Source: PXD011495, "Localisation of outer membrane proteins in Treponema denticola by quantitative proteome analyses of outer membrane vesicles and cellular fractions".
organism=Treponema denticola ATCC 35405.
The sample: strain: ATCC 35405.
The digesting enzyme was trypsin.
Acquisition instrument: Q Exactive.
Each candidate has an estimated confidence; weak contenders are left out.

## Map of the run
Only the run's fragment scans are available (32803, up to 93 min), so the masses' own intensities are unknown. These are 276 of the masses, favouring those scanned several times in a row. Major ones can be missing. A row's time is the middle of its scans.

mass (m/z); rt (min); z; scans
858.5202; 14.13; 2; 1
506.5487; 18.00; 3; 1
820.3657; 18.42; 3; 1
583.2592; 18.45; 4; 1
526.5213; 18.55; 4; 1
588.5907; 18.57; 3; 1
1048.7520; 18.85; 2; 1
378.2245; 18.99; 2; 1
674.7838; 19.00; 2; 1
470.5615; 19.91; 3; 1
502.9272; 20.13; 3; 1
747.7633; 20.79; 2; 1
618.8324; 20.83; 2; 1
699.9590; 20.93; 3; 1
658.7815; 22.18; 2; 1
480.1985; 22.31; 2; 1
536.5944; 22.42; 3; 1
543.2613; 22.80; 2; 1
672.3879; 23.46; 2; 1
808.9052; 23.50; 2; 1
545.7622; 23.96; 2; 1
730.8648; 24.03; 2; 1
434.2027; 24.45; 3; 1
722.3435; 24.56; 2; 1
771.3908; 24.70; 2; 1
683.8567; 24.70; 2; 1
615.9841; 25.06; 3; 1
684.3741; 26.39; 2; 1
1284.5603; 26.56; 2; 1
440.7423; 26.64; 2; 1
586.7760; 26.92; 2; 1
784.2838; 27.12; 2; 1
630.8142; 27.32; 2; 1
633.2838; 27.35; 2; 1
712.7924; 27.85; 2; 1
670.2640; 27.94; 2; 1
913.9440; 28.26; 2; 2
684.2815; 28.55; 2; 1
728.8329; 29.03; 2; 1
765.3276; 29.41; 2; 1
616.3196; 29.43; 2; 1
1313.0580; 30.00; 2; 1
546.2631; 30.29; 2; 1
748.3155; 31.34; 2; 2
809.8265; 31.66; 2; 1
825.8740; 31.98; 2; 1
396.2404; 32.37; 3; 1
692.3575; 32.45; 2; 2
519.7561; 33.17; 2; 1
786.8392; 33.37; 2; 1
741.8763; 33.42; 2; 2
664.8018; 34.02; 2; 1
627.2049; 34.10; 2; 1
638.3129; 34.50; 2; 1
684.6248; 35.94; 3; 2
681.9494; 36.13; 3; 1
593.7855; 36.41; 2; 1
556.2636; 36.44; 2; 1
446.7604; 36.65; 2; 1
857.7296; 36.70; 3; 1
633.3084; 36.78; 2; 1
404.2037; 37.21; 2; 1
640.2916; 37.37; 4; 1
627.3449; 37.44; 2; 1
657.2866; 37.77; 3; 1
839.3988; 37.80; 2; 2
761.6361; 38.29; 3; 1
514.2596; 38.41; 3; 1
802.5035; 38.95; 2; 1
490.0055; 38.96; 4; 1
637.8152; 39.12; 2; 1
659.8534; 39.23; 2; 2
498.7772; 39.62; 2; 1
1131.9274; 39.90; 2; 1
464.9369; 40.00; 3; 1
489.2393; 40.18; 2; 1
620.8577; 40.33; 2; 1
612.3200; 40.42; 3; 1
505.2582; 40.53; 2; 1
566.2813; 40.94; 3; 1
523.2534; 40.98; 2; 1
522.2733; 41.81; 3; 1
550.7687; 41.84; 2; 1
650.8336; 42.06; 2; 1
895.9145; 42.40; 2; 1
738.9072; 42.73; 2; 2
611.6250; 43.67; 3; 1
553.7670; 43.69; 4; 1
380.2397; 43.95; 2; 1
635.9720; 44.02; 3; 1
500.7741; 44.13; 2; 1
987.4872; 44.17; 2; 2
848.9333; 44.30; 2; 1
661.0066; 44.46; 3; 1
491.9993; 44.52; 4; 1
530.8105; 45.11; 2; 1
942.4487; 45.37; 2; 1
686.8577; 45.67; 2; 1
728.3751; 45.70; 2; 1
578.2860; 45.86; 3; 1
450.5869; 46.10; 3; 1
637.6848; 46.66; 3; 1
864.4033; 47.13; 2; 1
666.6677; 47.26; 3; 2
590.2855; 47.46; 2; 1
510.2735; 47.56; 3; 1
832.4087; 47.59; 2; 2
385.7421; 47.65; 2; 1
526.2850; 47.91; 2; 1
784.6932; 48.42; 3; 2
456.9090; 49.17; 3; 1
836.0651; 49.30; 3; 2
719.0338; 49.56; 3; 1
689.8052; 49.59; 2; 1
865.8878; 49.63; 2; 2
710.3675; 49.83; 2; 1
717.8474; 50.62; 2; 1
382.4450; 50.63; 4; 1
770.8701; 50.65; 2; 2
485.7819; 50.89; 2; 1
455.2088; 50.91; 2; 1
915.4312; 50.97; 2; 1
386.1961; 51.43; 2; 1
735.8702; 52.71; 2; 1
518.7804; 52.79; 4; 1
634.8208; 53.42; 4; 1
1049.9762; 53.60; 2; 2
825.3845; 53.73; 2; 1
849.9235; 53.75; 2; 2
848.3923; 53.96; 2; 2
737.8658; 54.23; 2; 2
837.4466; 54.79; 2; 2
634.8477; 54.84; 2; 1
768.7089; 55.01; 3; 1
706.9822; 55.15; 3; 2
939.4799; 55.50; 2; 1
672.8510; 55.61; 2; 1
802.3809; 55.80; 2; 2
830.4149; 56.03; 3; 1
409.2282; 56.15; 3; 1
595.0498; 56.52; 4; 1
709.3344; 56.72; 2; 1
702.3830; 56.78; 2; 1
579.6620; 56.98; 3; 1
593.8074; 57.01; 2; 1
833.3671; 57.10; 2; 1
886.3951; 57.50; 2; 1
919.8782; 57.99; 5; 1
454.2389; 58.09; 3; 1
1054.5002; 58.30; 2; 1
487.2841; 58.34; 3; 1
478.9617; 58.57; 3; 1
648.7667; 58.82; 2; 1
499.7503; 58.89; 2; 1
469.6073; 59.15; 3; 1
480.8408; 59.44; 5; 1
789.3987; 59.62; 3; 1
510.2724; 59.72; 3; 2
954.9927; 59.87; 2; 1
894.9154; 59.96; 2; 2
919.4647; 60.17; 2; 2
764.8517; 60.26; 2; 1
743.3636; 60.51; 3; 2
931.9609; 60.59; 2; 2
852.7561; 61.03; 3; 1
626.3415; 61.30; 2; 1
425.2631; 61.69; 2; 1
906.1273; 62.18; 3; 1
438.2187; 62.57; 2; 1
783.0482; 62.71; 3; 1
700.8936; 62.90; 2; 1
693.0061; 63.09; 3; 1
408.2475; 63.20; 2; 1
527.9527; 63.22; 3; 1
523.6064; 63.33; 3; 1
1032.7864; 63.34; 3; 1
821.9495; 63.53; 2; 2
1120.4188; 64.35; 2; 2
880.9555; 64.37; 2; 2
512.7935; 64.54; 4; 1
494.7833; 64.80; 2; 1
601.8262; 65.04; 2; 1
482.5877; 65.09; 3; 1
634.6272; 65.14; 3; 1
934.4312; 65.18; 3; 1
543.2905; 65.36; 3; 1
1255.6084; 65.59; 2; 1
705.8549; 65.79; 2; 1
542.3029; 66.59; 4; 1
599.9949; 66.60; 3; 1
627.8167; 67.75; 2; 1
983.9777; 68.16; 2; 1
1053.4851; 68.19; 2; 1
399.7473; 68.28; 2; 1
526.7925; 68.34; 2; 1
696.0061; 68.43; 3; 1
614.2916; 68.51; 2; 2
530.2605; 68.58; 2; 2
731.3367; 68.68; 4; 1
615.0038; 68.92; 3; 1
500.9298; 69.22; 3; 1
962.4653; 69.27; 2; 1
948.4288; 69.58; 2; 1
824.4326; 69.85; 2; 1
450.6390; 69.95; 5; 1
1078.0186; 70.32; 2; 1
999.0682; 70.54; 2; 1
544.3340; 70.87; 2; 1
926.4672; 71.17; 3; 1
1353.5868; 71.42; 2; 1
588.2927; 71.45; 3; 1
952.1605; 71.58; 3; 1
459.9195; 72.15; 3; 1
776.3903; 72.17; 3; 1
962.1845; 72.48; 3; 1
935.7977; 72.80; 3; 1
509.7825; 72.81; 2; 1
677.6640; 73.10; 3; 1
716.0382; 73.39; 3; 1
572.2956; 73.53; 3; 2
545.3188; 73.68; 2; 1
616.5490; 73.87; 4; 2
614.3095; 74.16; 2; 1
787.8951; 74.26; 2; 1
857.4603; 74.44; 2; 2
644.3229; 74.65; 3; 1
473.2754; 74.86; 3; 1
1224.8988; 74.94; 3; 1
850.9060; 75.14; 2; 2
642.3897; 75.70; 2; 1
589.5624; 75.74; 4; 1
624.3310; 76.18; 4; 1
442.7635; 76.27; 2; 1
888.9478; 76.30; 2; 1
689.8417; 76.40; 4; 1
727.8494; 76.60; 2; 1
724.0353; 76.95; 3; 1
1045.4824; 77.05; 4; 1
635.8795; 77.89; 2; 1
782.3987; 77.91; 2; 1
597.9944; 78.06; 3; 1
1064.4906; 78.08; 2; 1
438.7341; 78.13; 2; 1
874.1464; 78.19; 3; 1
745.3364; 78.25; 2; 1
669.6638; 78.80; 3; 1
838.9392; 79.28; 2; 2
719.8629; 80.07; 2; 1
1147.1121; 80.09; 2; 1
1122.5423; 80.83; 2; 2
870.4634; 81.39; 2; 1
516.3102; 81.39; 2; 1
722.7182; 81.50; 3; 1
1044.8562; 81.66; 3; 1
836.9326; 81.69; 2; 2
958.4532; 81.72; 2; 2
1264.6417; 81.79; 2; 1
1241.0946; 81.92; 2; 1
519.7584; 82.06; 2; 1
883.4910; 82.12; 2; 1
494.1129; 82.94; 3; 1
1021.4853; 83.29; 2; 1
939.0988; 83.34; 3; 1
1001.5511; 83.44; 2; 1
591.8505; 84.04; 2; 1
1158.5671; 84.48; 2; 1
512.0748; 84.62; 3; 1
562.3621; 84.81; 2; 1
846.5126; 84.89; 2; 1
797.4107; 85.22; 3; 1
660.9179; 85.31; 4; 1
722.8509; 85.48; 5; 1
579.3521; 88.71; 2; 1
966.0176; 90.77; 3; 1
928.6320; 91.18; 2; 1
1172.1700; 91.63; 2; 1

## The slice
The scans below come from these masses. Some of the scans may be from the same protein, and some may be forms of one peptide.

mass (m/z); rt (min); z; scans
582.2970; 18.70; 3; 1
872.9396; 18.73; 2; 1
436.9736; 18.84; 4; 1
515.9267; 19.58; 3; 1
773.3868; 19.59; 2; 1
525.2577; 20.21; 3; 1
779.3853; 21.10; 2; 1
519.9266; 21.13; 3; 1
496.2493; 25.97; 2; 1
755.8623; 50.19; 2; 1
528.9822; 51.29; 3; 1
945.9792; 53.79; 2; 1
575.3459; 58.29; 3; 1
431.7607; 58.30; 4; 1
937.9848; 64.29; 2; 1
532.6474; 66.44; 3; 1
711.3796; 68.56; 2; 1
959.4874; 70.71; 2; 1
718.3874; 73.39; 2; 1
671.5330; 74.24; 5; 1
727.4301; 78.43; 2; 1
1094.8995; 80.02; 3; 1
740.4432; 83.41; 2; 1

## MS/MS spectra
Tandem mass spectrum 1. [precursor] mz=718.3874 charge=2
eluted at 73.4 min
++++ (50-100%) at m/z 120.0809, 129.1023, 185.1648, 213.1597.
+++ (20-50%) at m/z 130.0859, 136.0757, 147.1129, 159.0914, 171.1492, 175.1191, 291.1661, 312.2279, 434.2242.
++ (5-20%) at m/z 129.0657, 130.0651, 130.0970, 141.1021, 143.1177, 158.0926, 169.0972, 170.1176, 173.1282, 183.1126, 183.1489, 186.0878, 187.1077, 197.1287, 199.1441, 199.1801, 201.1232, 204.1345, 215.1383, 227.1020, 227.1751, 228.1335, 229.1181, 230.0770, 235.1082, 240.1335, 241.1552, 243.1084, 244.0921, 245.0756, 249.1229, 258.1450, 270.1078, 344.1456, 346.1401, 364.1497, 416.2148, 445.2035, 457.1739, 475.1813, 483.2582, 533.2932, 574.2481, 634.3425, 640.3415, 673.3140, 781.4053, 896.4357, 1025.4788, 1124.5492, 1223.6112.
Ions assigned:
120.0809 imm. F
129.1023 y1-H2O
130.0859 y1-NH3
147.1129 y1
171.1492 int VV-CO
173.1282 int TV-CO
183.1126 int TV-H2O
185.1648 a2
187.1077 y2-NH3
199.1441 int VV
201.1232 int TV
204.1345 y2
213.1597 b2
229.1181 int VE
245.0756 int ED
249.1229 int FT
291.1661 y3
312.2279 b3
344.1456 int VED
346.1401 int DFT-H2O
364.1497 int DFT
416.2148 y4-H2O
434.2242 y4
533.2932 y5
634.3425 y6
781.4053 y7
896.4357 y8
1025.4788 y9
1124.5492 y10
1223.6112 y11
Sequence: LVVVEDFTVE(me)SGK (good)
Protein: Large ribosomal subunit protein uL4 (rplD, P61070)

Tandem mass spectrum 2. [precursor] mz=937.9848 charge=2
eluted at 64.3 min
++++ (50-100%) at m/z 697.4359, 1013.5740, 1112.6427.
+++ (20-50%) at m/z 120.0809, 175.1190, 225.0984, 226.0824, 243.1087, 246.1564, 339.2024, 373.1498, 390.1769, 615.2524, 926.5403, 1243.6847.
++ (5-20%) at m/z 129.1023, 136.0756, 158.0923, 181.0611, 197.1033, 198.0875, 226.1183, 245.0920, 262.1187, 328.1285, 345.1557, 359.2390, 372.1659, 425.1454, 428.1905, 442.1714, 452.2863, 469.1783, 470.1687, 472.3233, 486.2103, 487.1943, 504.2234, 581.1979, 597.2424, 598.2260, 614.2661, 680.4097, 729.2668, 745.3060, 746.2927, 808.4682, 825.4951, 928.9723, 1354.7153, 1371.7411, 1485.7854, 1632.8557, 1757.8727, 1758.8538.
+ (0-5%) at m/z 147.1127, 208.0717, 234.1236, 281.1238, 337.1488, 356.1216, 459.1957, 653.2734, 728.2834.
Ions assigned:
120.0809 imm. F
158.0923 y1-NH3
175.1190 y1
225.0984 b2-H2O
226.0824 b2-NH3
226.1183 int QP
234.1236 int NF-CO
243.1087 b2
246.1564 y2
262.1187 int NF
339.2024 int PQL
359.2390 y3
372.1659 b3-H2O
373.1498 b3-NH3
390.1769 b3
452.2863 int PQLI
472.3233 y4
486.2103 b4-H2O
487.1943 b4-NH3
504.2234 b4
614.2661 b5-H2O
615.2524 b5-NH3
680.4097 y6-NH3
697.4359 y6
745.3060 b6-H2O
746.2927 b6-NH3
808.4682 y7-NH3
825.4951 y7
926.5403 y8
928.9723 p-H2O++
1013.5740 y9
1112.6427 y10
1243.6847 y11
1354.7153 y12-NH3
1371.7411 y12
1485.7854 y13
1632.8557 y14
Sequence: QNFNQMVSTQPQLIAR (firm)
Protein: Cyclic nucleotide-binding protein (TDE_0067, Q73RM1)

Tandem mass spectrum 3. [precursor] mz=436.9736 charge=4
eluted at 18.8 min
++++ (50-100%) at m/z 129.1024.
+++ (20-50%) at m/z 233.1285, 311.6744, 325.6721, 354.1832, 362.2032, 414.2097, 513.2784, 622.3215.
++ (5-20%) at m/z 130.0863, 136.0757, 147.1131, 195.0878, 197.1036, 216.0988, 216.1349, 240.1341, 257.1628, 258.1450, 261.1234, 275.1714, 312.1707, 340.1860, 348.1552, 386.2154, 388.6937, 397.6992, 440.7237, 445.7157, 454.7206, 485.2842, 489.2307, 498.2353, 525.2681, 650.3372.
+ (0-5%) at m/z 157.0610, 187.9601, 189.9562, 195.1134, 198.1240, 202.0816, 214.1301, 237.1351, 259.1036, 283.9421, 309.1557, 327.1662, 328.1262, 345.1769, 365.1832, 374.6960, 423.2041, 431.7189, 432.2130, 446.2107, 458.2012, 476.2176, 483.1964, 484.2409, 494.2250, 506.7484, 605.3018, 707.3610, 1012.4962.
Ions assigned:
129.1024 y1-H2O
130.0863 y1-NH3
136.0757 imm. Y
147.1131 y1
195.0878 int HG
197.1036 b2-NH3
198.1240 int SK-H2O
202.0816 int SN
214.1301 b2
216.0988 int SQ
216.1349 int SK
233.1285 int PY-CO
237.1351 int VH
257.1628 y2-H2O
258.1450 y2-NH3
259.1036 int GSN
261.1234 int PY
275.1714 y2
325.6721 b6++
345.1769 y3-NH3
348.1552 int PYS
354.1832 b7++
362.2032 y3
386.2154 a4
388.6937 b8-H2O++
397.6992 b8++
414.2097 b4
445.7157 b9-H2O++
446.2107 b9-NH3++
454.7206 b9++
476.2176 int PYSQ
485.2842 a5
489.2307 b10-H2O++
498.2353 b10++
513.2784 b5
525.2681 y4
622.3215 y5
650.3372 b6
707.3610 b7
Sequence: GRAEVHGSNSKPYSQK (firm)
Protein: Large ribosomal subunit protein uL4 (rplD, P61070)

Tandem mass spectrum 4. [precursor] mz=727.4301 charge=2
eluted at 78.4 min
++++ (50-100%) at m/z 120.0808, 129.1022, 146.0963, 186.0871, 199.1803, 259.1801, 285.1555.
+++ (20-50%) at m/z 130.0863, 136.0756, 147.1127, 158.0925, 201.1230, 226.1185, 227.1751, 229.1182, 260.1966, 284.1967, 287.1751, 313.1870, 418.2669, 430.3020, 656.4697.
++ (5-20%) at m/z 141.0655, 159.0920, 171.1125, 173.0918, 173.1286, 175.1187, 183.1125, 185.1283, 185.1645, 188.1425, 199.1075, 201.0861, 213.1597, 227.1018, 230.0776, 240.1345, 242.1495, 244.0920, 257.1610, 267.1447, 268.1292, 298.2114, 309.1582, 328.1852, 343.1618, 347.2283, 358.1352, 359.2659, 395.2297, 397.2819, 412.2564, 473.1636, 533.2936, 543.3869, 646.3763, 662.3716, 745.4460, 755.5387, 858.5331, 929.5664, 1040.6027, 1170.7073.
Ions assigned:
129.1022 y1-H2O
130.0863 y1-NH3
147.1127 y1
199.1803 a2
227.1751 b2
260.1966 y2
359.2659 y3
430.3020 y4
543.3869 y5
656.4697 y6
755.5387 y7
Sequence: ILDNNEVLLAVLK (good)
Protein: Cyclic nucleotide-binding protein (TDE_0067, Q73RM1)

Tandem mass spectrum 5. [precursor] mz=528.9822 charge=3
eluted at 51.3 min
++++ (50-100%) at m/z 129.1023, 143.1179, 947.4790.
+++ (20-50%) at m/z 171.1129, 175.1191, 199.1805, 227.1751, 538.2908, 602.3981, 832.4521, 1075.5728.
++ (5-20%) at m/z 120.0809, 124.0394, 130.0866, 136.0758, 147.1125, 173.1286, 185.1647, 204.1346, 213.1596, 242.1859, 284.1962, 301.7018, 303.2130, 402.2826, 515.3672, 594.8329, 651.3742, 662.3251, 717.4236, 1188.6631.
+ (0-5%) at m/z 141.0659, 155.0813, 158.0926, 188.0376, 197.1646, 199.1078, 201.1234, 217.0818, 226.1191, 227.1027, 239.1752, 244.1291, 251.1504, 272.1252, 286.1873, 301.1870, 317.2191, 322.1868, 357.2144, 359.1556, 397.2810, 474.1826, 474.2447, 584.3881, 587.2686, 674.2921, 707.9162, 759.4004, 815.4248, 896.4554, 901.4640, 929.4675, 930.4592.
Ions assigned:
143.1179 a2
158.0926 y1-NH3
171.1129 b2
173.1286 int SL-CO
175.1191 y1
185.1647 int VI-CO
199.1805 int II-CO
201.1234 int SL
213.1596 int VI
227.1751 int II
242.1859 int LK
244.1291 int KD
284.1962 b3
286.1873 y2-NH3
301.7018 y5++
303.2130 y2
357.2144 int LKD
359.1556 int KDD
397.2810 b4
402.2826 y3
474.1826 int KDDD
474.2447 y8++
515.3672 y4
538.2908 y9++
584.3881 y5-H2O
594.8329 y10++
602.3981 y5
651.3742 y11++
707.9162 y12++
717.4236 y6
815.4248 y7-NH3
832.4521 y7
929.4675 y8-H2O
930.4592 y8-NH3
947.4790 y8
1075.5728 y9
1188.6631 y10
Sequence: AVIILKDDDSLVKR (firm)
Protein: Large ribosomal subunit protein uL4 (rplD, P61070)

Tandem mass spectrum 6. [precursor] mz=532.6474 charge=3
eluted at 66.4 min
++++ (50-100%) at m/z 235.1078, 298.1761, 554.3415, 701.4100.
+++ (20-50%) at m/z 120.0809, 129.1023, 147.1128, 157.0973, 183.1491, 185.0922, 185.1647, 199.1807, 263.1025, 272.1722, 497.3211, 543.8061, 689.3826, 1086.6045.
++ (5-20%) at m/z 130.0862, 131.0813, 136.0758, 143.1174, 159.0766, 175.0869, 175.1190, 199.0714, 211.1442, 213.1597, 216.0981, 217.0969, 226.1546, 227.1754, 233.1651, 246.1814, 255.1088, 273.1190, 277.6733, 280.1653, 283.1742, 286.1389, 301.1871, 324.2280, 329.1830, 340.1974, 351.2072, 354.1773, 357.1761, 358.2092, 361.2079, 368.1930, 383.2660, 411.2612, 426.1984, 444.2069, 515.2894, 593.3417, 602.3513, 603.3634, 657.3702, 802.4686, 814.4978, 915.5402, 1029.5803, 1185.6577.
Ions assigned:
120.0809 imm. F
131.0813 int GT-CO
157.0973 a2
159.0766 int GT
175.1190 y1
183.1491 int PL-CO
185.0922 b2
185.1647 int LV-CO
199.1807 int LL-CO
211.1442 int PL
213.1597 int LV
216.0981 int GGT
226.1546 int PK
227.1754 int LL
272.1722 y2
273.1190 int GGGT
277.6733 y5++
280.1653 b3-H2O
283.1742 int GPK
298.1761 b3
324.2280 int PLL
329.1830 int GGTI
351.2072 y6++
383.2660 a4
411.2612 b4
497.3211 y4
515.2894 y10++
543.8061 y11++
554.3415 y5
593.3417 y12++
701.4100 y6
814.4978 y7
915.5402 y8
1029.5803 y10
1086.6045 y11
Sequence: SPLLVGGGTIFGPKPR (firm)
Protein: Large ribosomal subunit protein uL4 (rplD, P61070)

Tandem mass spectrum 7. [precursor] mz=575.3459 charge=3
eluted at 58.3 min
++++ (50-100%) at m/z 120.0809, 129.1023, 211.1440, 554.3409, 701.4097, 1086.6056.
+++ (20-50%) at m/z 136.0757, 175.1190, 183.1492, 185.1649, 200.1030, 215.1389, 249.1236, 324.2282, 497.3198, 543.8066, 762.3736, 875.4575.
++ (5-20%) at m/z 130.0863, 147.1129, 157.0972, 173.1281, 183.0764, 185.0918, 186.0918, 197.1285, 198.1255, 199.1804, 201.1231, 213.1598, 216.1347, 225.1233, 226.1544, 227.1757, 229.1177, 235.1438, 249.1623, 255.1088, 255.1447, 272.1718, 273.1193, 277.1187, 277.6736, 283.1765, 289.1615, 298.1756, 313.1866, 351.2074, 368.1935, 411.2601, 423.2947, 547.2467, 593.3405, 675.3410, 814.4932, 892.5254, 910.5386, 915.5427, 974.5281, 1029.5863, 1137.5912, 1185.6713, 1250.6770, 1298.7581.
Compared with scan 6, this peptide measures about 128.10 Da heavier. Recurring here: that scan's y6, y6++, y7, y8, y10, y11, y11++ and y12++. Shifted by that mass: scan 6's b2 to 313.1866 (b3 here).
Ions assigned:
120.0809 imm. F
157.0972 b3++
175.1190 y1
183.1492 int PL-CO
185.0918 int SP
185.1649 int LV-CO
197.1285 int TI-H2O
198.1255 b2-H2O
199.1804 int LL-CO
211.1440 int PL
213.1598 int LV
215.1389 int TI
216.1347 b2
226.1544 int PK
227.1757 int LL
249.1623 y4++
255.1447 y2-NH3
272.1718 y2
273.1193 int GGGT
277.6736 y5++
283.1765 int GPK
298.1756 int SPL
313.1866 b3
324.2282 int PLL
351.2074 y6++
411.2601 int SPLL
423.2947 int PLLV
497.3198 y4
543.8066 y11++
554.3409 y5
593.3405 y12++
701.4097 y6
814.4932 y7
892.5254 b10-H2O
910.5386 b10
915.5427 y8
1029.5863 y10
1086.6056 y11
1185.6713 y12
1298.7581 y13
Sequence: KSPLLVGGGTIFGPKPR (firm)
Protein: Large ribosomal subunit protein uL4 (rplD, P61070)
Likely interfering peptide: FEAQIYVLSKEEGGR, charge 3, m/z 575.97; its peaks: b2 277.1187, y3 289.1615, y5 547.2467, y6 675.3410, y7 762.3736, y8 875.4575, y9 974.5281, y10 1137.5912, y11 1250.6770

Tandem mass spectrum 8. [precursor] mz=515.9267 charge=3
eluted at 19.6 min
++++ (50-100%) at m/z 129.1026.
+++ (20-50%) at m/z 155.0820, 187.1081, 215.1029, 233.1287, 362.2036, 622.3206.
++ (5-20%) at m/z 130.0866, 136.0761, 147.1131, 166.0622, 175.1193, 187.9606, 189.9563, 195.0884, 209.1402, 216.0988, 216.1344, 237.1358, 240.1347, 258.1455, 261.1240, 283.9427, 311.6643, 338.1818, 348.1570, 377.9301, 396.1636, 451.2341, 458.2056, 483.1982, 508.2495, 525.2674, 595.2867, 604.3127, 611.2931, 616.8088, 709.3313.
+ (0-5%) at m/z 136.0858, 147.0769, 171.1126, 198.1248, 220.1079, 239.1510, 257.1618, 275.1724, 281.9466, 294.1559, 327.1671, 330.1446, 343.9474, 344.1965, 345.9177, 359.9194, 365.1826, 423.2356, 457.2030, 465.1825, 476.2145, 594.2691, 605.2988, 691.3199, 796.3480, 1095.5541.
Against scan 3, this peptide measures about 199.11 Da lighter. The peaks in common include scan 3's y1, y2, y3, y4 and y5. Shifted by that mass: scan 3's b4 to 215.1029 (b2 here), b6 to 451.2341 (b4 here), b7 to 508.2495 (b5 here).
Ions assigned:
129.1026 y1-H2O
130.0866 y1-NH3
136.0761 imm. Y
147.1131 y1
187.1081 a2
195.0884 int HG
198.1248 int SK-H2O
209.1402 int VH-CO
215.1029 b2
216.0988 int SQ
216.1344 int SK
233.1287 int PY-CO
237.1358 int VH
257.1618 y2-H2O
258.1455 y2-NH3
261.1240 int PY
275.1724 y2
294.1559 int VHG
311.6643 y5++
330.1446 int PYS-H2O
344.1965 y3-H2O
348.1570 int PYS
362.2036 y3
396.1636 int HGSN
423.2356 a4
451.2341 b4
476.2145 int PYSQ
508.2495 b5
525.2674 y4
595.2867 b6
604.3127 y5-H2O
605.2988 y5-NH3
616.8088 y11++
622.3206 y5
691.3199 b7-H2O
709.3313 b7
796.3480 b8
1095.5541 y10
Sequence: AE(me)VHGSNSKPYSQK (good)
Protein: Large ribosomal subunit protein uL4 (rplD, P61070)

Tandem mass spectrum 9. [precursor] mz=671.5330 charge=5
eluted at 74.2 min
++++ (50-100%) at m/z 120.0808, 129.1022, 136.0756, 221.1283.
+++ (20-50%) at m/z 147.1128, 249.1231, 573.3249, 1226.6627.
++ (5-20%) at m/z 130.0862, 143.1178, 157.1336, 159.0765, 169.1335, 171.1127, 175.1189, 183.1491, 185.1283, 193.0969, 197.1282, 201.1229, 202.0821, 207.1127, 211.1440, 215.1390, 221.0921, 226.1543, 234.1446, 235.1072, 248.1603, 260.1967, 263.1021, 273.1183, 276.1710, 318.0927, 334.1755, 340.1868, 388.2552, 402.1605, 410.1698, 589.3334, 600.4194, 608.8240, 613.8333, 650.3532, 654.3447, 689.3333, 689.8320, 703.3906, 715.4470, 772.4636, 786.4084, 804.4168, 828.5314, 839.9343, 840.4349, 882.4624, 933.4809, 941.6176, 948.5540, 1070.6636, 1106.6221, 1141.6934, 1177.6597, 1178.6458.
Ions assigned:
120.0808 imm. F
129.1022 y1-H2O
130.0862 y1-NH3
136.0756 imm. Y
147.1128 y1
201.1229 y4-NH3++
248.1603 y2
608.8240 y11++
689.3333 b12++
689.8320 b12++ M+1
Sequence: GKYHTFNFGPVELANMC(cam)GIPKEEVSEAVTK at M+1 (tentative)
Protein: Cyclic nucleotide-binding protein (TDE_0067, Q73RM1), if the peptide is right

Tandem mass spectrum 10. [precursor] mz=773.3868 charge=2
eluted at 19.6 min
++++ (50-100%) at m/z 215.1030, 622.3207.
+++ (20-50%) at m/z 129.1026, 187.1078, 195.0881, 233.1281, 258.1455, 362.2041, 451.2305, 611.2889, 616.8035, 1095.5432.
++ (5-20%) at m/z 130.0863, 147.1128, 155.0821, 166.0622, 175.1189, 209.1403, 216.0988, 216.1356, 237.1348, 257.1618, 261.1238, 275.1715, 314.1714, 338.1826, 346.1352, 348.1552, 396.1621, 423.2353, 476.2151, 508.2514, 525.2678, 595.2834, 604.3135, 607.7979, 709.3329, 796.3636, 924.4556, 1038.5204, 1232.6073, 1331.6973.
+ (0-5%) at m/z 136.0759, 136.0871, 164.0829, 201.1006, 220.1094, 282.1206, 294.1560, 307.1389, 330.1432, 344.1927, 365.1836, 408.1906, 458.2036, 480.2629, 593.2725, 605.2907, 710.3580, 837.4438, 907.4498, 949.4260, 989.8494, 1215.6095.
The same neutral mass as scan 8, in a different charge state and at about the same time. The peaks in common include scan 8's b8, y1, y2, y3, y4, y5, y10 and y11++.
Ions assigned:
129.1026 y1-H2O
130.0863 y1-NH3
136.0759 imm. Y
147.1128 y1
187.1078 a2
195.0881 int HG
209.1403 int VH-CO
215.1030 b2
216.0988 int SQ
216.1356 int SK
233.1281 int PY-CO
237.1348 int VH
257.1618 y2-H2O
258.1455 y2-NH3
261.1238 int PY
275.1715 y2
282.1206 int HGS
294.1560 int VHG
314.1714 b3
330.1432 int PYS-H2O
344.1927 y3-H2O
346.1352 int GSNS
348.1552 int PYS
362.2041 y3
396.1621 int HGSN
423.2353 a4
451.2305 b4
476.2151 int PYSQ
508.2514 b5
525.2678 y4
595.2834 b6
604.3135 y5-H2O
605.2907 y5-NH3
607.7979 y11-H2O++
616.8035 y11++
622.3207 y5
709.3329 b7
796.3636 b8
837.4438 y7
924.4556 b9
1038.5204 y9
1095.5432 y10
1232.6073 y11
Sequence: AE(me)VHGSNSKPYSQK (good)
Protein: Large ribosomal subunit protein uL4 (rplD, P61070)

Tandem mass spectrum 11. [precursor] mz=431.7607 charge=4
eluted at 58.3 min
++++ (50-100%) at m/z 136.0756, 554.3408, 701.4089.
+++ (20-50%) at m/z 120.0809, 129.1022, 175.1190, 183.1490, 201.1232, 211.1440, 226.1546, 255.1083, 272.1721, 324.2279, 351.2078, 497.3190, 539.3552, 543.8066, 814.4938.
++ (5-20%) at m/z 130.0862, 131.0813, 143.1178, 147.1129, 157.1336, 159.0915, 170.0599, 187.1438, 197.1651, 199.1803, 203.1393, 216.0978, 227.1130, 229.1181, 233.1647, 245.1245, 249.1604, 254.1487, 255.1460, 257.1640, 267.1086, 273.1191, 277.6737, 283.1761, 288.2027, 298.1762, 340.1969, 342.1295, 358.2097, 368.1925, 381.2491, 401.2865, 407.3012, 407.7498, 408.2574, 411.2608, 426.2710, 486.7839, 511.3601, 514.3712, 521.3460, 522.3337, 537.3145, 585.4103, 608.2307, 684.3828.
The same neutral mass as scan 7, in a different charge state and at about the same time. Shared peaks include that scan's y4, y4++, y5, y5++, y6, y6++, y7 and y11++.
Ions assigned:
120.0809 imm. F
175.1190 y1
183.1490 int PL-CO
211.1440 int PL
216.0978 int GGT
226.1546 int PK
249.1604 y4++
255.1460 y2-NH3
272.1721 y2
273.1191 int GGGT
277.6737 y5++
283.1761 int GPK
298.1762 int SPL
324.2279 int PLL
351.2078 y6++
407.7498 y7++
408.2574 b4-H2O
411.2608 int SPLL
426.2710 b4
486.7839 y9++
497.3190 y4
511.3601 a5
521.3460 b5-H2O
522.3337 b5-NH3
537.3145 y5-NH3
539.3552 b5
543.8066 y11++
554.3408 y5
684.3828 y6-NH3
701.4089 y6
814.4938 y7
Sequence: KSPLLVGGGTIFGPKPR (firm)
Protein: Large ribosomal subunit protein uL4 (rplD, P61070)

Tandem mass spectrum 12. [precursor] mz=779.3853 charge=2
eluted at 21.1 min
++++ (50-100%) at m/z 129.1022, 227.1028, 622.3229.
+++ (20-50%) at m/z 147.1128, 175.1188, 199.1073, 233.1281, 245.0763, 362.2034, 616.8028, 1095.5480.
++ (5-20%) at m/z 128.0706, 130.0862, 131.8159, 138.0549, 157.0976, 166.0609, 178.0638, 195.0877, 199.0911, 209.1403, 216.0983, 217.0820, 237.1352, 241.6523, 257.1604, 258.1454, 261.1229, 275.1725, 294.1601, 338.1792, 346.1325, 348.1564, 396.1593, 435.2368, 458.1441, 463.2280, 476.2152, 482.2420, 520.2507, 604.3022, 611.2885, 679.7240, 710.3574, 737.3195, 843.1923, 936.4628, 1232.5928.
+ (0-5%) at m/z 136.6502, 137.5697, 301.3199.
Against scan 10, this peptide measures about 12.00 Da heavier. The peaks in common include scan 10's y1, y2, y3, y5, y10, y11 and y11++. Moved by the same mass: that scan's b2 to 227.1028, b4 to 463.2280, b5 to 520.2507, b9 to 936.4628.
Ions assigned:
129.1022 y1-H2O
130.0862 y1-NH3
147.1128 y1
195.0877 int HG
199.1073 a2
209.1403 int VH-CO
216.0983 int SQ
227.1028 b2
233.1281 int PY-CO
237.1352 int VH
257.1604 y2-H2O
258.1454 y2-NH3
261.1229 int PY
275.1725 y2
348.1564 int PYS
362.2034 y3
396.1593 int HGSN
435.2368 a4
463.2280 b4
476.2152 int PYSQ
520.2507 b5
604.3022 y5-H2O
616.8028 y11++
622.3229 y5
936.4628 b9
1095.5480 y10
1232.5928 y11
Sequence: (+26)-AEVHGSNSKPYSQK (good)
Protein: Large ribosomal subunit protein uL4 (rplD, P61070)

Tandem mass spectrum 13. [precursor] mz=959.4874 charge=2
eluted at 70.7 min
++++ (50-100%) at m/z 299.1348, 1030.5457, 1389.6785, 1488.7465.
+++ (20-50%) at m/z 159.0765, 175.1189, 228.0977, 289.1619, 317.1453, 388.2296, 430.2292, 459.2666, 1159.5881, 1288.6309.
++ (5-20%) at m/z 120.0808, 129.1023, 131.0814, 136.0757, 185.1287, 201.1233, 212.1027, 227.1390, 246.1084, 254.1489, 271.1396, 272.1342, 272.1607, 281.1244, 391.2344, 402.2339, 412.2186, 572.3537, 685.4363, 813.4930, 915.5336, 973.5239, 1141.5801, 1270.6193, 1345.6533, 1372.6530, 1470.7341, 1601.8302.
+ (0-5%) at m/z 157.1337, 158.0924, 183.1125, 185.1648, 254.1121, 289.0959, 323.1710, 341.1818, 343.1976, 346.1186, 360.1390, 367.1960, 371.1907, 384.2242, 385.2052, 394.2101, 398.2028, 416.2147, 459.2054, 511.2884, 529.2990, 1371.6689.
Ions assigned:
131.0814 a2
157.1337 int AI-CO
158.0924 y1-NH3
159.0765 b2
175.1189 y1
183.1125 int VT-H2O
185.1287 int AI
201.1233 int VT
228.0977 b3-H2O
246.1084 b3
254.1489 int SAI-H2O
272.1342 y2-NH3
272.1607 int SAI
289.0959 int C(cam)Q
289.1619 y2
299.1348 b4-H2O
317.1453 b4
343.1976 int ASAI
346.1186 int GC(cam)Q
360.1390 int TEE
388.2296 y3
402.2339 a5
412.2186 b5-H2O
430.2292 b5
459.2054 int VTEE
459.2666 y4
511.2884 b6-H2O
529.2990 b6
572.3537 y5
685.4363 y6
813.4930 y7
973.5239 y8
1030.5457 y9
1141.5801 y10-H2O
1159.5881 y10
1270.6193 y11-H2O
1288.6309 y11
1371.6689 y12-H2O
1372.6530 y12-NH3
1389.6785 y12
1470.7341 y13-H2O
1488.7465 y13
1601.8302 y14
Sequence: SASAIVTEEGC(cam)QLLAVNR (firm)
Protein: Cyclic nucleotide-binding protein (TDE_0067, Q73RM1)

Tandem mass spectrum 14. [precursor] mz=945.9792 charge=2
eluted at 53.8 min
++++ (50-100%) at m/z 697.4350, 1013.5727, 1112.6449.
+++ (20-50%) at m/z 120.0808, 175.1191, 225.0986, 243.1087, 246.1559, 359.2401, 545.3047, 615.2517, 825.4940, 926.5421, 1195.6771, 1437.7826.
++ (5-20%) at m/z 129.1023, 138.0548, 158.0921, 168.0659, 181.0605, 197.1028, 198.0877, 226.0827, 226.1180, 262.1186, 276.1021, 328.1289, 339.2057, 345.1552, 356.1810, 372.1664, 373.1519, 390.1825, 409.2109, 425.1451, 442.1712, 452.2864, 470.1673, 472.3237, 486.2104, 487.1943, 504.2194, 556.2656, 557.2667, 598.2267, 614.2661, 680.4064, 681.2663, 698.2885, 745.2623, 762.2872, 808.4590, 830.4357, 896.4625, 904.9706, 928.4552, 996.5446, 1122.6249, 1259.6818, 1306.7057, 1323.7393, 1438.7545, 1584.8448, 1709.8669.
Relative to scan 2, the neutral mass is about 15.99 Da heavier. Shared peaks include that scan's y2, y3, y4, y6, y7, y8, y9 and y10. Shifted by that mass: that scan's y11 to 1259.6818.
Ions assigned:
120.0808 imm. F
158.0921 y1-NH3
175.1191 y1
225.0986 b2-H2O
226.0827 b2-NH3
226.1180 int QP
243.1087 b2
246.1559 y2
262.1186 int NF
276.1021 int QM(ox)
359.2401 y3
372.1664 b3-H2O
373.1519 b3-NH3
452.2864 int PQLI
472.3237 y4
486.2104 b4-H2O
487.1943 b4-NH3
504.2194 b4
614.2661 b5-H2O
615.2517 b5-NH3
680.4064 y6-NH3
697.4350 y6
762.2872 b6-NH3
825.4940 y7
926.5421 y8
996.5446 y9-NH3
1013.5727 y9
1112.6449 y10
1195.6771 y11-CH4SO
1259.6818 y11
1323.7393 y12-CH4SO
1437.7826 y13-CH4SO
1584.8448 y14-CH4SO
Sequence: QNFNQM(ox)VSTQPQLIAR (firm)
Protein: Cyclic nucleotide-binding protein (TDE_0067, Q73RM1)

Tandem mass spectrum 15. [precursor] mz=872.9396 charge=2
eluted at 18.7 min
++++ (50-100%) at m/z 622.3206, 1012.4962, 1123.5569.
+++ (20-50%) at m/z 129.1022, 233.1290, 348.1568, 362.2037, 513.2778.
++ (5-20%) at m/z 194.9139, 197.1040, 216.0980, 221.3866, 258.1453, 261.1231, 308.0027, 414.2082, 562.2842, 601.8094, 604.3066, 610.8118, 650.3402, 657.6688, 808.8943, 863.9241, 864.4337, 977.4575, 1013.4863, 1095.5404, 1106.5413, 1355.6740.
Same neutral mass as scan 3, in a different charge state and at about the same time. The peaks in common include scan 3's b4, b5, b6, y3 and y5.
Ions assigned:
129.1022 y1-H2O
197.1040 b2-NH3
216.0980 int SQ
233.1290 int PY-CO
258.1453 y2-NH3
261.1231 int PY
348.1568 int PYS
362.2037 y3
414.2082 b4
513.2778 b5
562.2842 b11++
601.8094 b12-H2O++
604.3066 y5-H2O
610.8118 b12++
622.3206 y5
650.3402 b6
863.9241 p-H2O++
864.4337 p-NH3++
977.4575 b10-H2O
1095.5404 y10
1106.5413 b11-NH3
1123.5569 b11
Sequence: GRAEVHGSNSKPYSQK (good)
Protein: Large ribosomal subunit protein uL4 (rplD, P61070)

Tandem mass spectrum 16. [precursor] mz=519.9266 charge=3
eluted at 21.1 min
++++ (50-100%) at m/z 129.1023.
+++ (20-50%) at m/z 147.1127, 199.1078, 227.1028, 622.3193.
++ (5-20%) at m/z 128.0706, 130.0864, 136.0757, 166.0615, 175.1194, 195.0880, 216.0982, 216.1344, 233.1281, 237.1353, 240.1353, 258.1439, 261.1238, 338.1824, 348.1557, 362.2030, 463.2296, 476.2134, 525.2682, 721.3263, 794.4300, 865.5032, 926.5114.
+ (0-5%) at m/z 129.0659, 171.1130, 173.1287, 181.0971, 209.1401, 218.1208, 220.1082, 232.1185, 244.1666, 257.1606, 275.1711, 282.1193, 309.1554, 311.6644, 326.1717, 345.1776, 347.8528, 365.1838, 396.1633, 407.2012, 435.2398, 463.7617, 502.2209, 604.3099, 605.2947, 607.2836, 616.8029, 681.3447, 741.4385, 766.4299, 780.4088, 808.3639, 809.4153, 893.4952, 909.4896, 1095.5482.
The same neutral mass as scan 12, in a different charge state and at about the same time. Recurring here: scan 12's b2, b4, y1, y2, y3, y5, y10 and y11++.
Ions assigned:
129.1023 y1-H2O
130.0864 y1-NH3
136.0757 imm. Y
147.1127 y1
195.0880 int HG
199.1078 a2
209.1401 int VH-CO
216.0982 int SQ
216.1344 int SK
227.1028 b2
232.1185 b4++
233.1281 int PY-CO
237.1353 int VH
257.1606 y2-H2O
258.1439 y2-NH3
261.1238 int PY
275.1711 y2
282.1193 int HGS
311.6644 y5++
326.1717 b3
345.1776 y3-NH3
348.1557 int PYS
362.2030 y3
396.1633 int HGSN
463.2296 b4
476.2134 int PYSQ
525.2682 y4
604.3099 y5-H2O
605.2947 y5-NH3
607.2836 b6
616.8029 y11++
622.3193 y5
721.3263 b7
808.3639 b8
1095.5482 y10
Sequence: (+26)-AEVHGSNSKPYSQK (good)
Protein: Large ribosomal subunit protein uL4 (rplD, P61070)

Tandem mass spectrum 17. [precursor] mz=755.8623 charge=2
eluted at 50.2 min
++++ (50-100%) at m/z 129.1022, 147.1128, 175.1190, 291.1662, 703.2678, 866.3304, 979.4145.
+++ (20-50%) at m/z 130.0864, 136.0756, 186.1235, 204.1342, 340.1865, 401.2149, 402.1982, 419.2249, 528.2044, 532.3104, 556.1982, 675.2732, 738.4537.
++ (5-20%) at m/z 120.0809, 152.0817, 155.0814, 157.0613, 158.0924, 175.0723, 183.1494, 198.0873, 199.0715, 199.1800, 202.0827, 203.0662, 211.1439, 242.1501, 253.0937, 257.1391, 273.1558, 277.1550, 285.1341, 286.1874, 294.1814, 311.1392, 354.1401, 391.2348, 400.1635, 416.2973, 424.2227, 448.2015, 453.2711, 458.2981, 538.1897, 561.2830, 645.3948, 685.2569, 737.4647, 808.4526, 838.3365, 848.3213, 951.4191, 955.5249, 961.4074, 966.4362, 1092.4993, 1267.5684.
Ions assigned:
120.0809 imm. F
129.1022 y1-H2O
130.0864 y1-NH3
136.0756 imm. Y
147.1128 y1
175.0723 a2
186.1235 y2-H2O
203.0662 b2
204.1342 y2
242.1501 int IQ
253.0937 int DH
257.1391 int HF-CO
273.1558 y3-H2O
277.1550 int YI
285.1341 int HF
291.1662 y3
311.1392 int FY
354.1401 int TDH
400.1635 int DHF
401.2149 y4-H2O
402.1982 y4-NH3
419.2249 y4
424.2227 int FYI
448.2015 int HFY
528.2044 a5
532.3104 y5
538.1897 b5-H2O
556.1982 b5
561.2830 int HFYI
645.3948 y6
675.2732 a6
685.2569 b6-H2O
703.2678 b6
808.4526 y7
838.3365 a7
848.3213 b7-H2O
866.3304 b7
951.4191 a8
955.5249 y8
961.4074 b8-H2O
979.4145 b8
1092.4993 b9
Sequence: SDTDHFYIIQSGK (firm)
Protein: Cyclic nucleotide-binding protein (TDE_0067, Q73RM1)

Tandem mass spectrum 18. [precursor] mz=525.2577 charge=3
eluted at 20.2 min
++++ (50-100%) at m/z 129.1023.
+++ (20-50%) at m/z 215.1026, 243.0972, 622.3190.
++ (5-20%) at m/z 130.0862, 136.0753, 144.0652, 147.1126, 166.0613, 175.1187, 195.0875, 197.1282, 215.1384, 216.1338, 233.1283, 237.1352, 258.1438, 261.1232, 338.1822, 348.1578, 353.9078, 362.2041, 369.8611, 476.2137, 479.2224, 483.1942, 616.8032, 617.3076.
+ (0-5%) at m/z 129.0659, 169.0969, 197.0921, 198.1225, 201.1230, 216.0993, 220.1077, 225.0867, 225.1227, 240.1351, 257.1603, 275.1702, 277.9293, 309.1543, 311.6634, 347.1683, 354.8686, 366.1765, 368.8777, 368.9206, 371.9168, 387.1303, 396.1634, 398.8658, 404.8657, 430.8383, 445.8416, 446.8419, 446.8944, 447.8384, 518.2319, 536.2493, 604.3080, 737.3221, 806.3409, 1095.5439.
Against scan 16, the neutral mass is about 15.99 Da heavier. Shared peaks include that scan's y1, y2, y3, y5, y5++, y10 and y11++. Shifted by that mass: that scan's b2 to 243.0972, b4 to 479.2224, b7 to 737.3221.
Ions assigned:
129.1023 y1-H2O
130.0862 y1-NH3
136.0753 imm. Y
147.1126 y1
215.1026 a2
225.0867 b2-H2O
243.0972 b2
257.1603 y2-H2O
258.1438 y2-NH3
275.1702 y2
311.6634 y5++
348.1578 int PYS
362.2041 y3
366.1765 int EVH
396.1634 int HGSN
476.2137 int PYSQ
479.2224 b4
518.2319 b5-H2O
536.2493 b5
604.3080 y5-H2O
616.8032 y11++
617.3076 y11++ M+1
622.3190 y5
737.3221 b7
806.3409 b8-H2O
1095.5439 y10
Sequence: (ac)-AEVHGSNSKPYSQK (good)
Protein: Large ribosomal subunit protein uL4 (rplD, P61070)

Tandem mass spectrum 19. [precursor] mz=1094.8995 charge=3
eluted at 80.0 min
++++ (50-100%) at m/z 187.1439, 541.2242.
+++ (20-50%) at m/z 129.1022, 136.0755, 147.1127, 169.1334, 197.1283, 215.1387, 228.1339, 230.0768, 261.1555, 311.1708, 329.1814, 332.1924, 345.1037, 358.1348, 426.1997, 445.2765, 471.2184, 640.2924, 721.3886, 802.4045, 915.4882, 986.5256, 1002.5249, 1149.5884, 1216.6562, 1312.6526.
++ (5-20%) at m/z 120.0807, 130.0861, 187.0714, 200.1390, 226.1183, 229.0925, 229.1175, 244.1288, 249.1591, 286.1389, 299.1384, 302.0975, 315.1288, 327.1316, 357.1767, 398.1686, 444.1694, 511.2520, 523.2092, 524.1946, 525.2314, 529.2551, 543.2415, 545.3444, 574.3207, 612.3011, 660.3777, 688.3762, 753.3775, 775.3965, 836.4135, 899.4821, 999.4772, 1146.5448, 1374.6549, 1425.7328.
Ions assigned:
120.0807 imm. F
129.1022 y1-H2O
130.0861 y1-NH3
136.0755 imm. Y
147.1127 y1
187.1439 a2
197.1283 b2-H2O
200.1390 int IN-CO
215.1387 b2
228.1339 int IN
229.0925 int NN
229.1175 int LD
230.0768 int ND
244.1288 y2-NH3
261.1555 y2
299.1384 int YY-CO
311.1708 b3-H2O
327.1316 int YY
329.1814 b3
332.1924 y3
345.1037 int NDD
357.1767 int NEL
358.1348 int NNE
398.1686 int YYA
426.1997 int PVND
444.1694 int VNDD
445.2765 y4
471.2184 int INNE
511.2520 int IYYA
541.2242 int PVNDD
574.3207 y5
640.2924 int PVNDDV
802.4045 y7
899.4821 b8
915.4882 y8
986.5256 y9
1149.5884 y10
1216.6562 b11
1312.6526 y11
1425.7328 y12
Sequence: TINLDDKVFGLPVNDDVIYYAINNELANK at M+2 (firm)
Protein: Large ribosomal subunit protein uL4 (rplD, P61070)

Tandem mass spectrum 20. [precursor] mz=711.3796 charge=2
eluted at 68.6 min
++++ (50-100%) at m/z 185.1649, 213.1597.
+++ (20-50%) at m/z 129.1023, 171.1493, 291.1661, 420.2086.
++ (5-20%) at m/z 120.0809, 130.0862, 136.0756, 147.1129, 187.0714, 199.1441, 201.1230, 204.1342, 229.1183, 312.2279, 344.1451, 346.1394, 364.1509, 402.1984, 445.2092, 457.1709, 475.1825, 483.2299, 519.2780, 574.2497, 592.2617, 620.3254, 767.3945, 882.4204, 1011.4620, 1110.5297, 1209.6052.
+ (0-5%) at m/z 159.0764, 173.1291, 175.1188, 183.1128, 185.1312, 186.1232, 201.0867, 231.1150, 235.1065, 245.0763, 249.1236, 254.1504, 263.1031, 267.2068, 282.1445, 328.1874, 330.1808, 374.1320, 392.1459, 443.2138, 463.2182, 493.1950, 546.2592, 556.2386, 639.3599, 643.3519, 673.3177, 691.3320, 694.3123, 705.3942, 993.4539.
Against scan 1, this peptide measures about 14.02 Da lighter. Recurring here: scan 1's b2, b3, y1, y2 and y3. Shifted by that mass: scan 1's y4 to 420.2086, y5 to 519.2780, y6 to 620.3254, y7 to 767.3945, y8 to 882.4204.
Ions assigned:
120.0809 imm. F
129.1023 y1-H2O
130.0862 y1-NH3
147.1129 y1
171.1493 int VV-CO
173.1291 int TV-CO
183.1128 int TV-H2O
185.1649 a2
186.1232 y2-H2O
199.1441 int VV
201.1230 int TV
204.1342 y2
213.1597 b2
229.1183 int VE
231.1150 int FT-H2O
235.1065 int DF-CO
245.0763 int ED
249.1236 int FT
263.1031 int DF
291.1661 y3
312.2279 b3
328.1874 int VVE
344.1451 int VED
346.1394 int DFT-H2O
364.1509 int DFT
374.1320 int EDF-H2O
392.1459 int EDF
402.1984 y4-H2O
420.2086 y4
443.2138 int VVED
463.2182 int DFTV
493.1950 int EDFT
519.2780 y5
620.3254 y6
767.3945 y7
882.4204 y8
993.4539 y9-H2O
1011.4620 y9
1110.5297 y10
1209.6052 y11
Sequence: LVVVEDFTVESGK (firm)
Protein: Large ribosomal subunit protein uL4 (rplD, P61070)

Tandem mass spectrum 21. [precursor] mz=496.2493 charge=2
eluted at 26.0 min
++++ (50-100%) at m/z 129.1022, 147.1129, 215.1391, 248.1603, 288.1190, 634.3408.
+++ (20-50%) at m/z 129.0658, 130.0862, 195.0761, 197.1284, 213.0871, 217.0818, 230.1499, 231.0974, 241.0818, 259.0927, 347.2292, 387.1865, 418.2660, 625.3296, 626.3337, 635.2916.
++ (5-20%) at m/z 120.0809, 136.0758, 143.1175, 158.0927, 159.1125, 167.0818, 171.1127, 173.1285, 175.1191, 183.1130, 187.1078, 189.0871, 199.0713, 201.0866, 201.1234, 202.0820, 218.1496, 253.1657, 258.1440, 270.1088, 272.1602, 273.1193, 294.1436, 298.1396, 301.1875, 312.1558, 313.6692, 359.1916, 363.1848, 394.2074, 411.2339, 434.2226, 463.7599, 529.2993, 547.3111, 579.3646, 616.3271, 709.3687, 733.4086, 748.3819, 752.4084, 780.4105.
Ions assigned:
129.1022 y1-H2O
130.0862 y1-NH3
147.1129 y1
201.1234 y4-NH3++
230.1499 y2-H2O
231.0974 a2
241.0818 b2-H2O
248.1603 y2
259.0927 b2
270.1088 int SEA-H2O
272.1602 int AVT
288.1190 int SEA
347.2292 y3
387.1865 int VSEA
418.2660 y4
529.2993 y5-H2O
547.3111 y5
616.3271 y6-H2O
634.3408 y6
733.4086 y7
Sequence: EEVSEAVTK (firm)
Protein: Cyclic nucleotide-binding protein (TDE_0067, Q73RM1)

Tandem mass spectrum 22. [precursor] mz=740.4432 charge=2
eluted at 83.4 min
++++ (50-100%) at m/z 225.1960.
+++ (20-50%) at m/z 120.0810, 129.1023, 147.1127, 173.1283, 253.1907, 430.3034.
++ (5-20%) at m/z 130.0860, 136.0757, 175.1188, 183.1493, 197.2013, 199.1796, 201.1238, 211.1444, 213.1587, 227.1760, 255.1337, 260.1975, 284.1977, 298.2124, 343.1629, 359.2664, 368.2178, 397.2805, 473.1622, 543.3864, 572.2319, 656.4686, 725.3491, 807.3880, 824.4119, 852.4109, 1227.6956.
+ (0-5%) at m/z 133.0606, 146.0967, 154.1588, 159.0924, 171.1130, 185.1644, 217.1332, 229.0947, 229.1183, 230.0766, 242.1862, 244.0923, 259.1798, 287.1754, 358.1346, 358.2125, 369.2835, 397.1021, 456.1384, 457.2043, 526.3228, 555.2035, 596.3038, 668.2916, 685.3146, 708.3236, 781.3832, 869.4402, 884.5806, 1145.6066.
Compared with scan 4, this peptide measures about 26.03 Da heavier. Recurring here: scan 4's y1, y2, y3, y4, y5 and y6.
Ions assigned:
129.1023 y1-H2O
130.0860 y1-NH3
147.1127 y1
171.1130 int AV
185.1644 int VL-CO
199.1796 int LL-CO
201.1238 int LD-CO
213.1587 int VL
225.1960 a2
227.1760 int LL
229.0947 int NN
229.1183 int LD
230.0766 int DN
242.1862 y2-H2O
244.0923 int NE
253.1907 b2
260.1975 y2
284.1977 int LAV
298.2124 int LLA
343.1629 int LDN
358.1346 int NNE
359.2664 y3
368.2178 b3
397.2805 int VLLA
430.3034 y4
457.2043 int LDNN
473.1622 int DNNE
543.3864 y5
596.3038 b5
656.4686 y6
708.3236 b6-NH3
725.3491 b6
807.3880 b7-NH3
824.4119 b7
884.5806 y8
1227.6956 y11
Sequence: (+26)-ILDNNEVLLAVLK (good)
Protein: Cyclic nucleotide-binding protein (TDE_0067, Q73RM1)

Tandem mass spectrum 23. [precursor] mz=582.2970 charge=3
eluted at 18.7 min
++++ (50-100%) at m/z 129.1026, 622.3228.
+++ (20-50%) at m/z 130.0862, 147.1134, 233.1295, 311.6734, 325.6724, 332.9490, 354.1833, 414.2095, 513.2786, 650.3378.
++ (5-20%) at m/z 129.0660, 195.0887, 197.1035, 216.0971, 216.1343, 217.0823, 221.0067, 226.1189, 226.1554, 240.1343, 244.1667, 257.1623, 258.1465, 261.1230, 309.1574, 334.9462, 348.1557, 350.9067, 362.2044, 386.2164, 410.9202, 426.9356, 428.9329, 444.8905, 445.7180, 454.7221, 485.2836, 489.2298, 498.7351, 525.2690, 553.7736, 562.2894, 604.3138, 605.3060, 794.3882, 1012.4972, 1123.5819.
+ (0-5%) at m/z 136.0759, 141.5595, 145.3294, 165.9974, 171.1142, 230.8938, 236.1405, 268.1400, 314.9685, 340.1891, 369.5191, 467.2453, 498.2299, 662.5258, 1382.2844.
Same neutral mass as scan 3, in a different charge state and at about the same time. The peaks in common include scan 3's b6++, b7++, b9++, b10++, y1, y3, y4 and y5.
Ions assigned:
129.1026 y1-H2O
130.0862 y1-NH3
136.0759 imm. Y
147.1134 y1
195.0887 int HG
197.1035 b2-NH3
216.0971 int SQ
216.1343 int SK
226.1554 int KP
233.1295 int PY-CO
257.1623 y2-H2O
258.1465 y2-NH3
261.1230 int PY
268.1400 b3-NH3
325.6724 b6++
348.1557 int PYS
354.1833 b7++
362.2044 y3
386.2164 a4
414.2095 b4
445.7180 b9-H2O++
454.7221 b9++
467.2453 y8-H2O++
485.2836 a5
489.2298 b10-H2O++
498.2299 b10++
513.2786 b5
525.2690 y4
553.7736 b11-NH3++
562.2894 b11++
604.3138 y5-H2O
622.3228 y5
650.3378 b6
794.3882 b8
Sequence: GRAEVHGSNSKPYSQK (firm)
Protein: Large ribosomal subunit protein uL4 (rplD, P61070)

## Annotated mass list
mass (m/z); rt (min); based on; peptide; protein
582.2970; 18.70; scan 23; GRAEVHGSNSKPYSQK; rplD
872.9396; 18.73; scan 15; GRAEVHGSNSKPYSQK; rplD
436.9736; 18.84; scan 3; GRAEVHGSNSKPYSQK; rplD
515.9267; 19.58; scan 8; AE(me)VHGSNSKPYSQK; rplD
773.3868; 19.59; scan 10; AE(me)VHGSNSKPYSQK; rplD
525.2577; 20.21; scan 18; (ac)-AEVHGSNSKPYSQK; rplD
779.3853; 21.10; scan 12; (+26)-AEVHGSNSKPYSQK; rplD
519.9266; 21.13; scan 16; (+26)-AEVHGSNSKPYSQK; rplD
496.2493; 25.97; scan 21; EEVSEAVTK; Cyclic nucleotide-binding protein (Q73RM1)
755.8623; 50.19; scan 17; SDTDHFYIIQSGK; Cyclic nucleotide-binding protein (Q73RM1)
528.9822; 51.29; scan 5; AVIILKDDDSLVKR; rplD
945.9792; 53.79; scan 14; QNFNQM(ox)VSTQPQLIAR; Cyclic nucleotide-binding protein (Q73RM1)
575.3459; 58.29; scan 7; KSPLLVGGGTIFGPKPR; rplD
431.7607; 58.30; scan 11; KSPLLVGGGTIFGPKPR; rplD
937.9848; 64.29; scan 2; QNFNQMVSTQPQLIAR; Cyclic nucleotide-binding protein (Q73RM1)
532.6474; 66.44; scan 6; SPLLVGGGTIFGPKPR; rplD
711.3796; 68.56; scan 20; LVVVEDFTVESGK; rplD
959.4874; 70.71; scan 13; SASAIVTEEGC(cam)QLLAVNR; Cyclic nucleotide-binding protein (Q73RM1)
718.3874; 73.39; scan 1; LVVVEDFTVE(me)SGK; rplD
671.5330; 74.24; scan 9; GKYHTFNFGPVELANMC(cam)GIPKEEVSEAVTK at M+1 (uncertain); Cyclic nucleotide-binding protein (Q73RM1), if the peptide is right
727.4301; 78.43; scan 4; ILDNNEVLLAVLK; Cyclic nucleotide-binding protein (Q73RM1)
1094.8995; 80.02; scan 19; TINLDDKVFGLPVNDDVIYYAINNELANK at M+2; rplD
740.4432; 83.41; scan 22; (+26)-ILDNNEVLLAVLK; Cyclic nucleotide-binding protein (Q73RM1)

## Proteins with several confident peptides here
- Scans 1, 3, 5, 6, 7, 8, 10, 11, 12, 15, 16, 18, 19, 20 and 23: 7 peptides of Large ribosomal subunit protein uL4 (rplD, P61070). These scans cover residues 15-43, 52-67, 78-94, 122-134 and 151-164 of its 211 residues.
- Scans 2, 4, 13, 14, 17, 21 and 22: 5 peptides of Cyclic nucleotide-binding protein (TDE_0067, Q73RM1). These scans cover residues 21-33, 228-240, 257-290 and 357-365 of its 415 residues. Scan 9 may belong here too.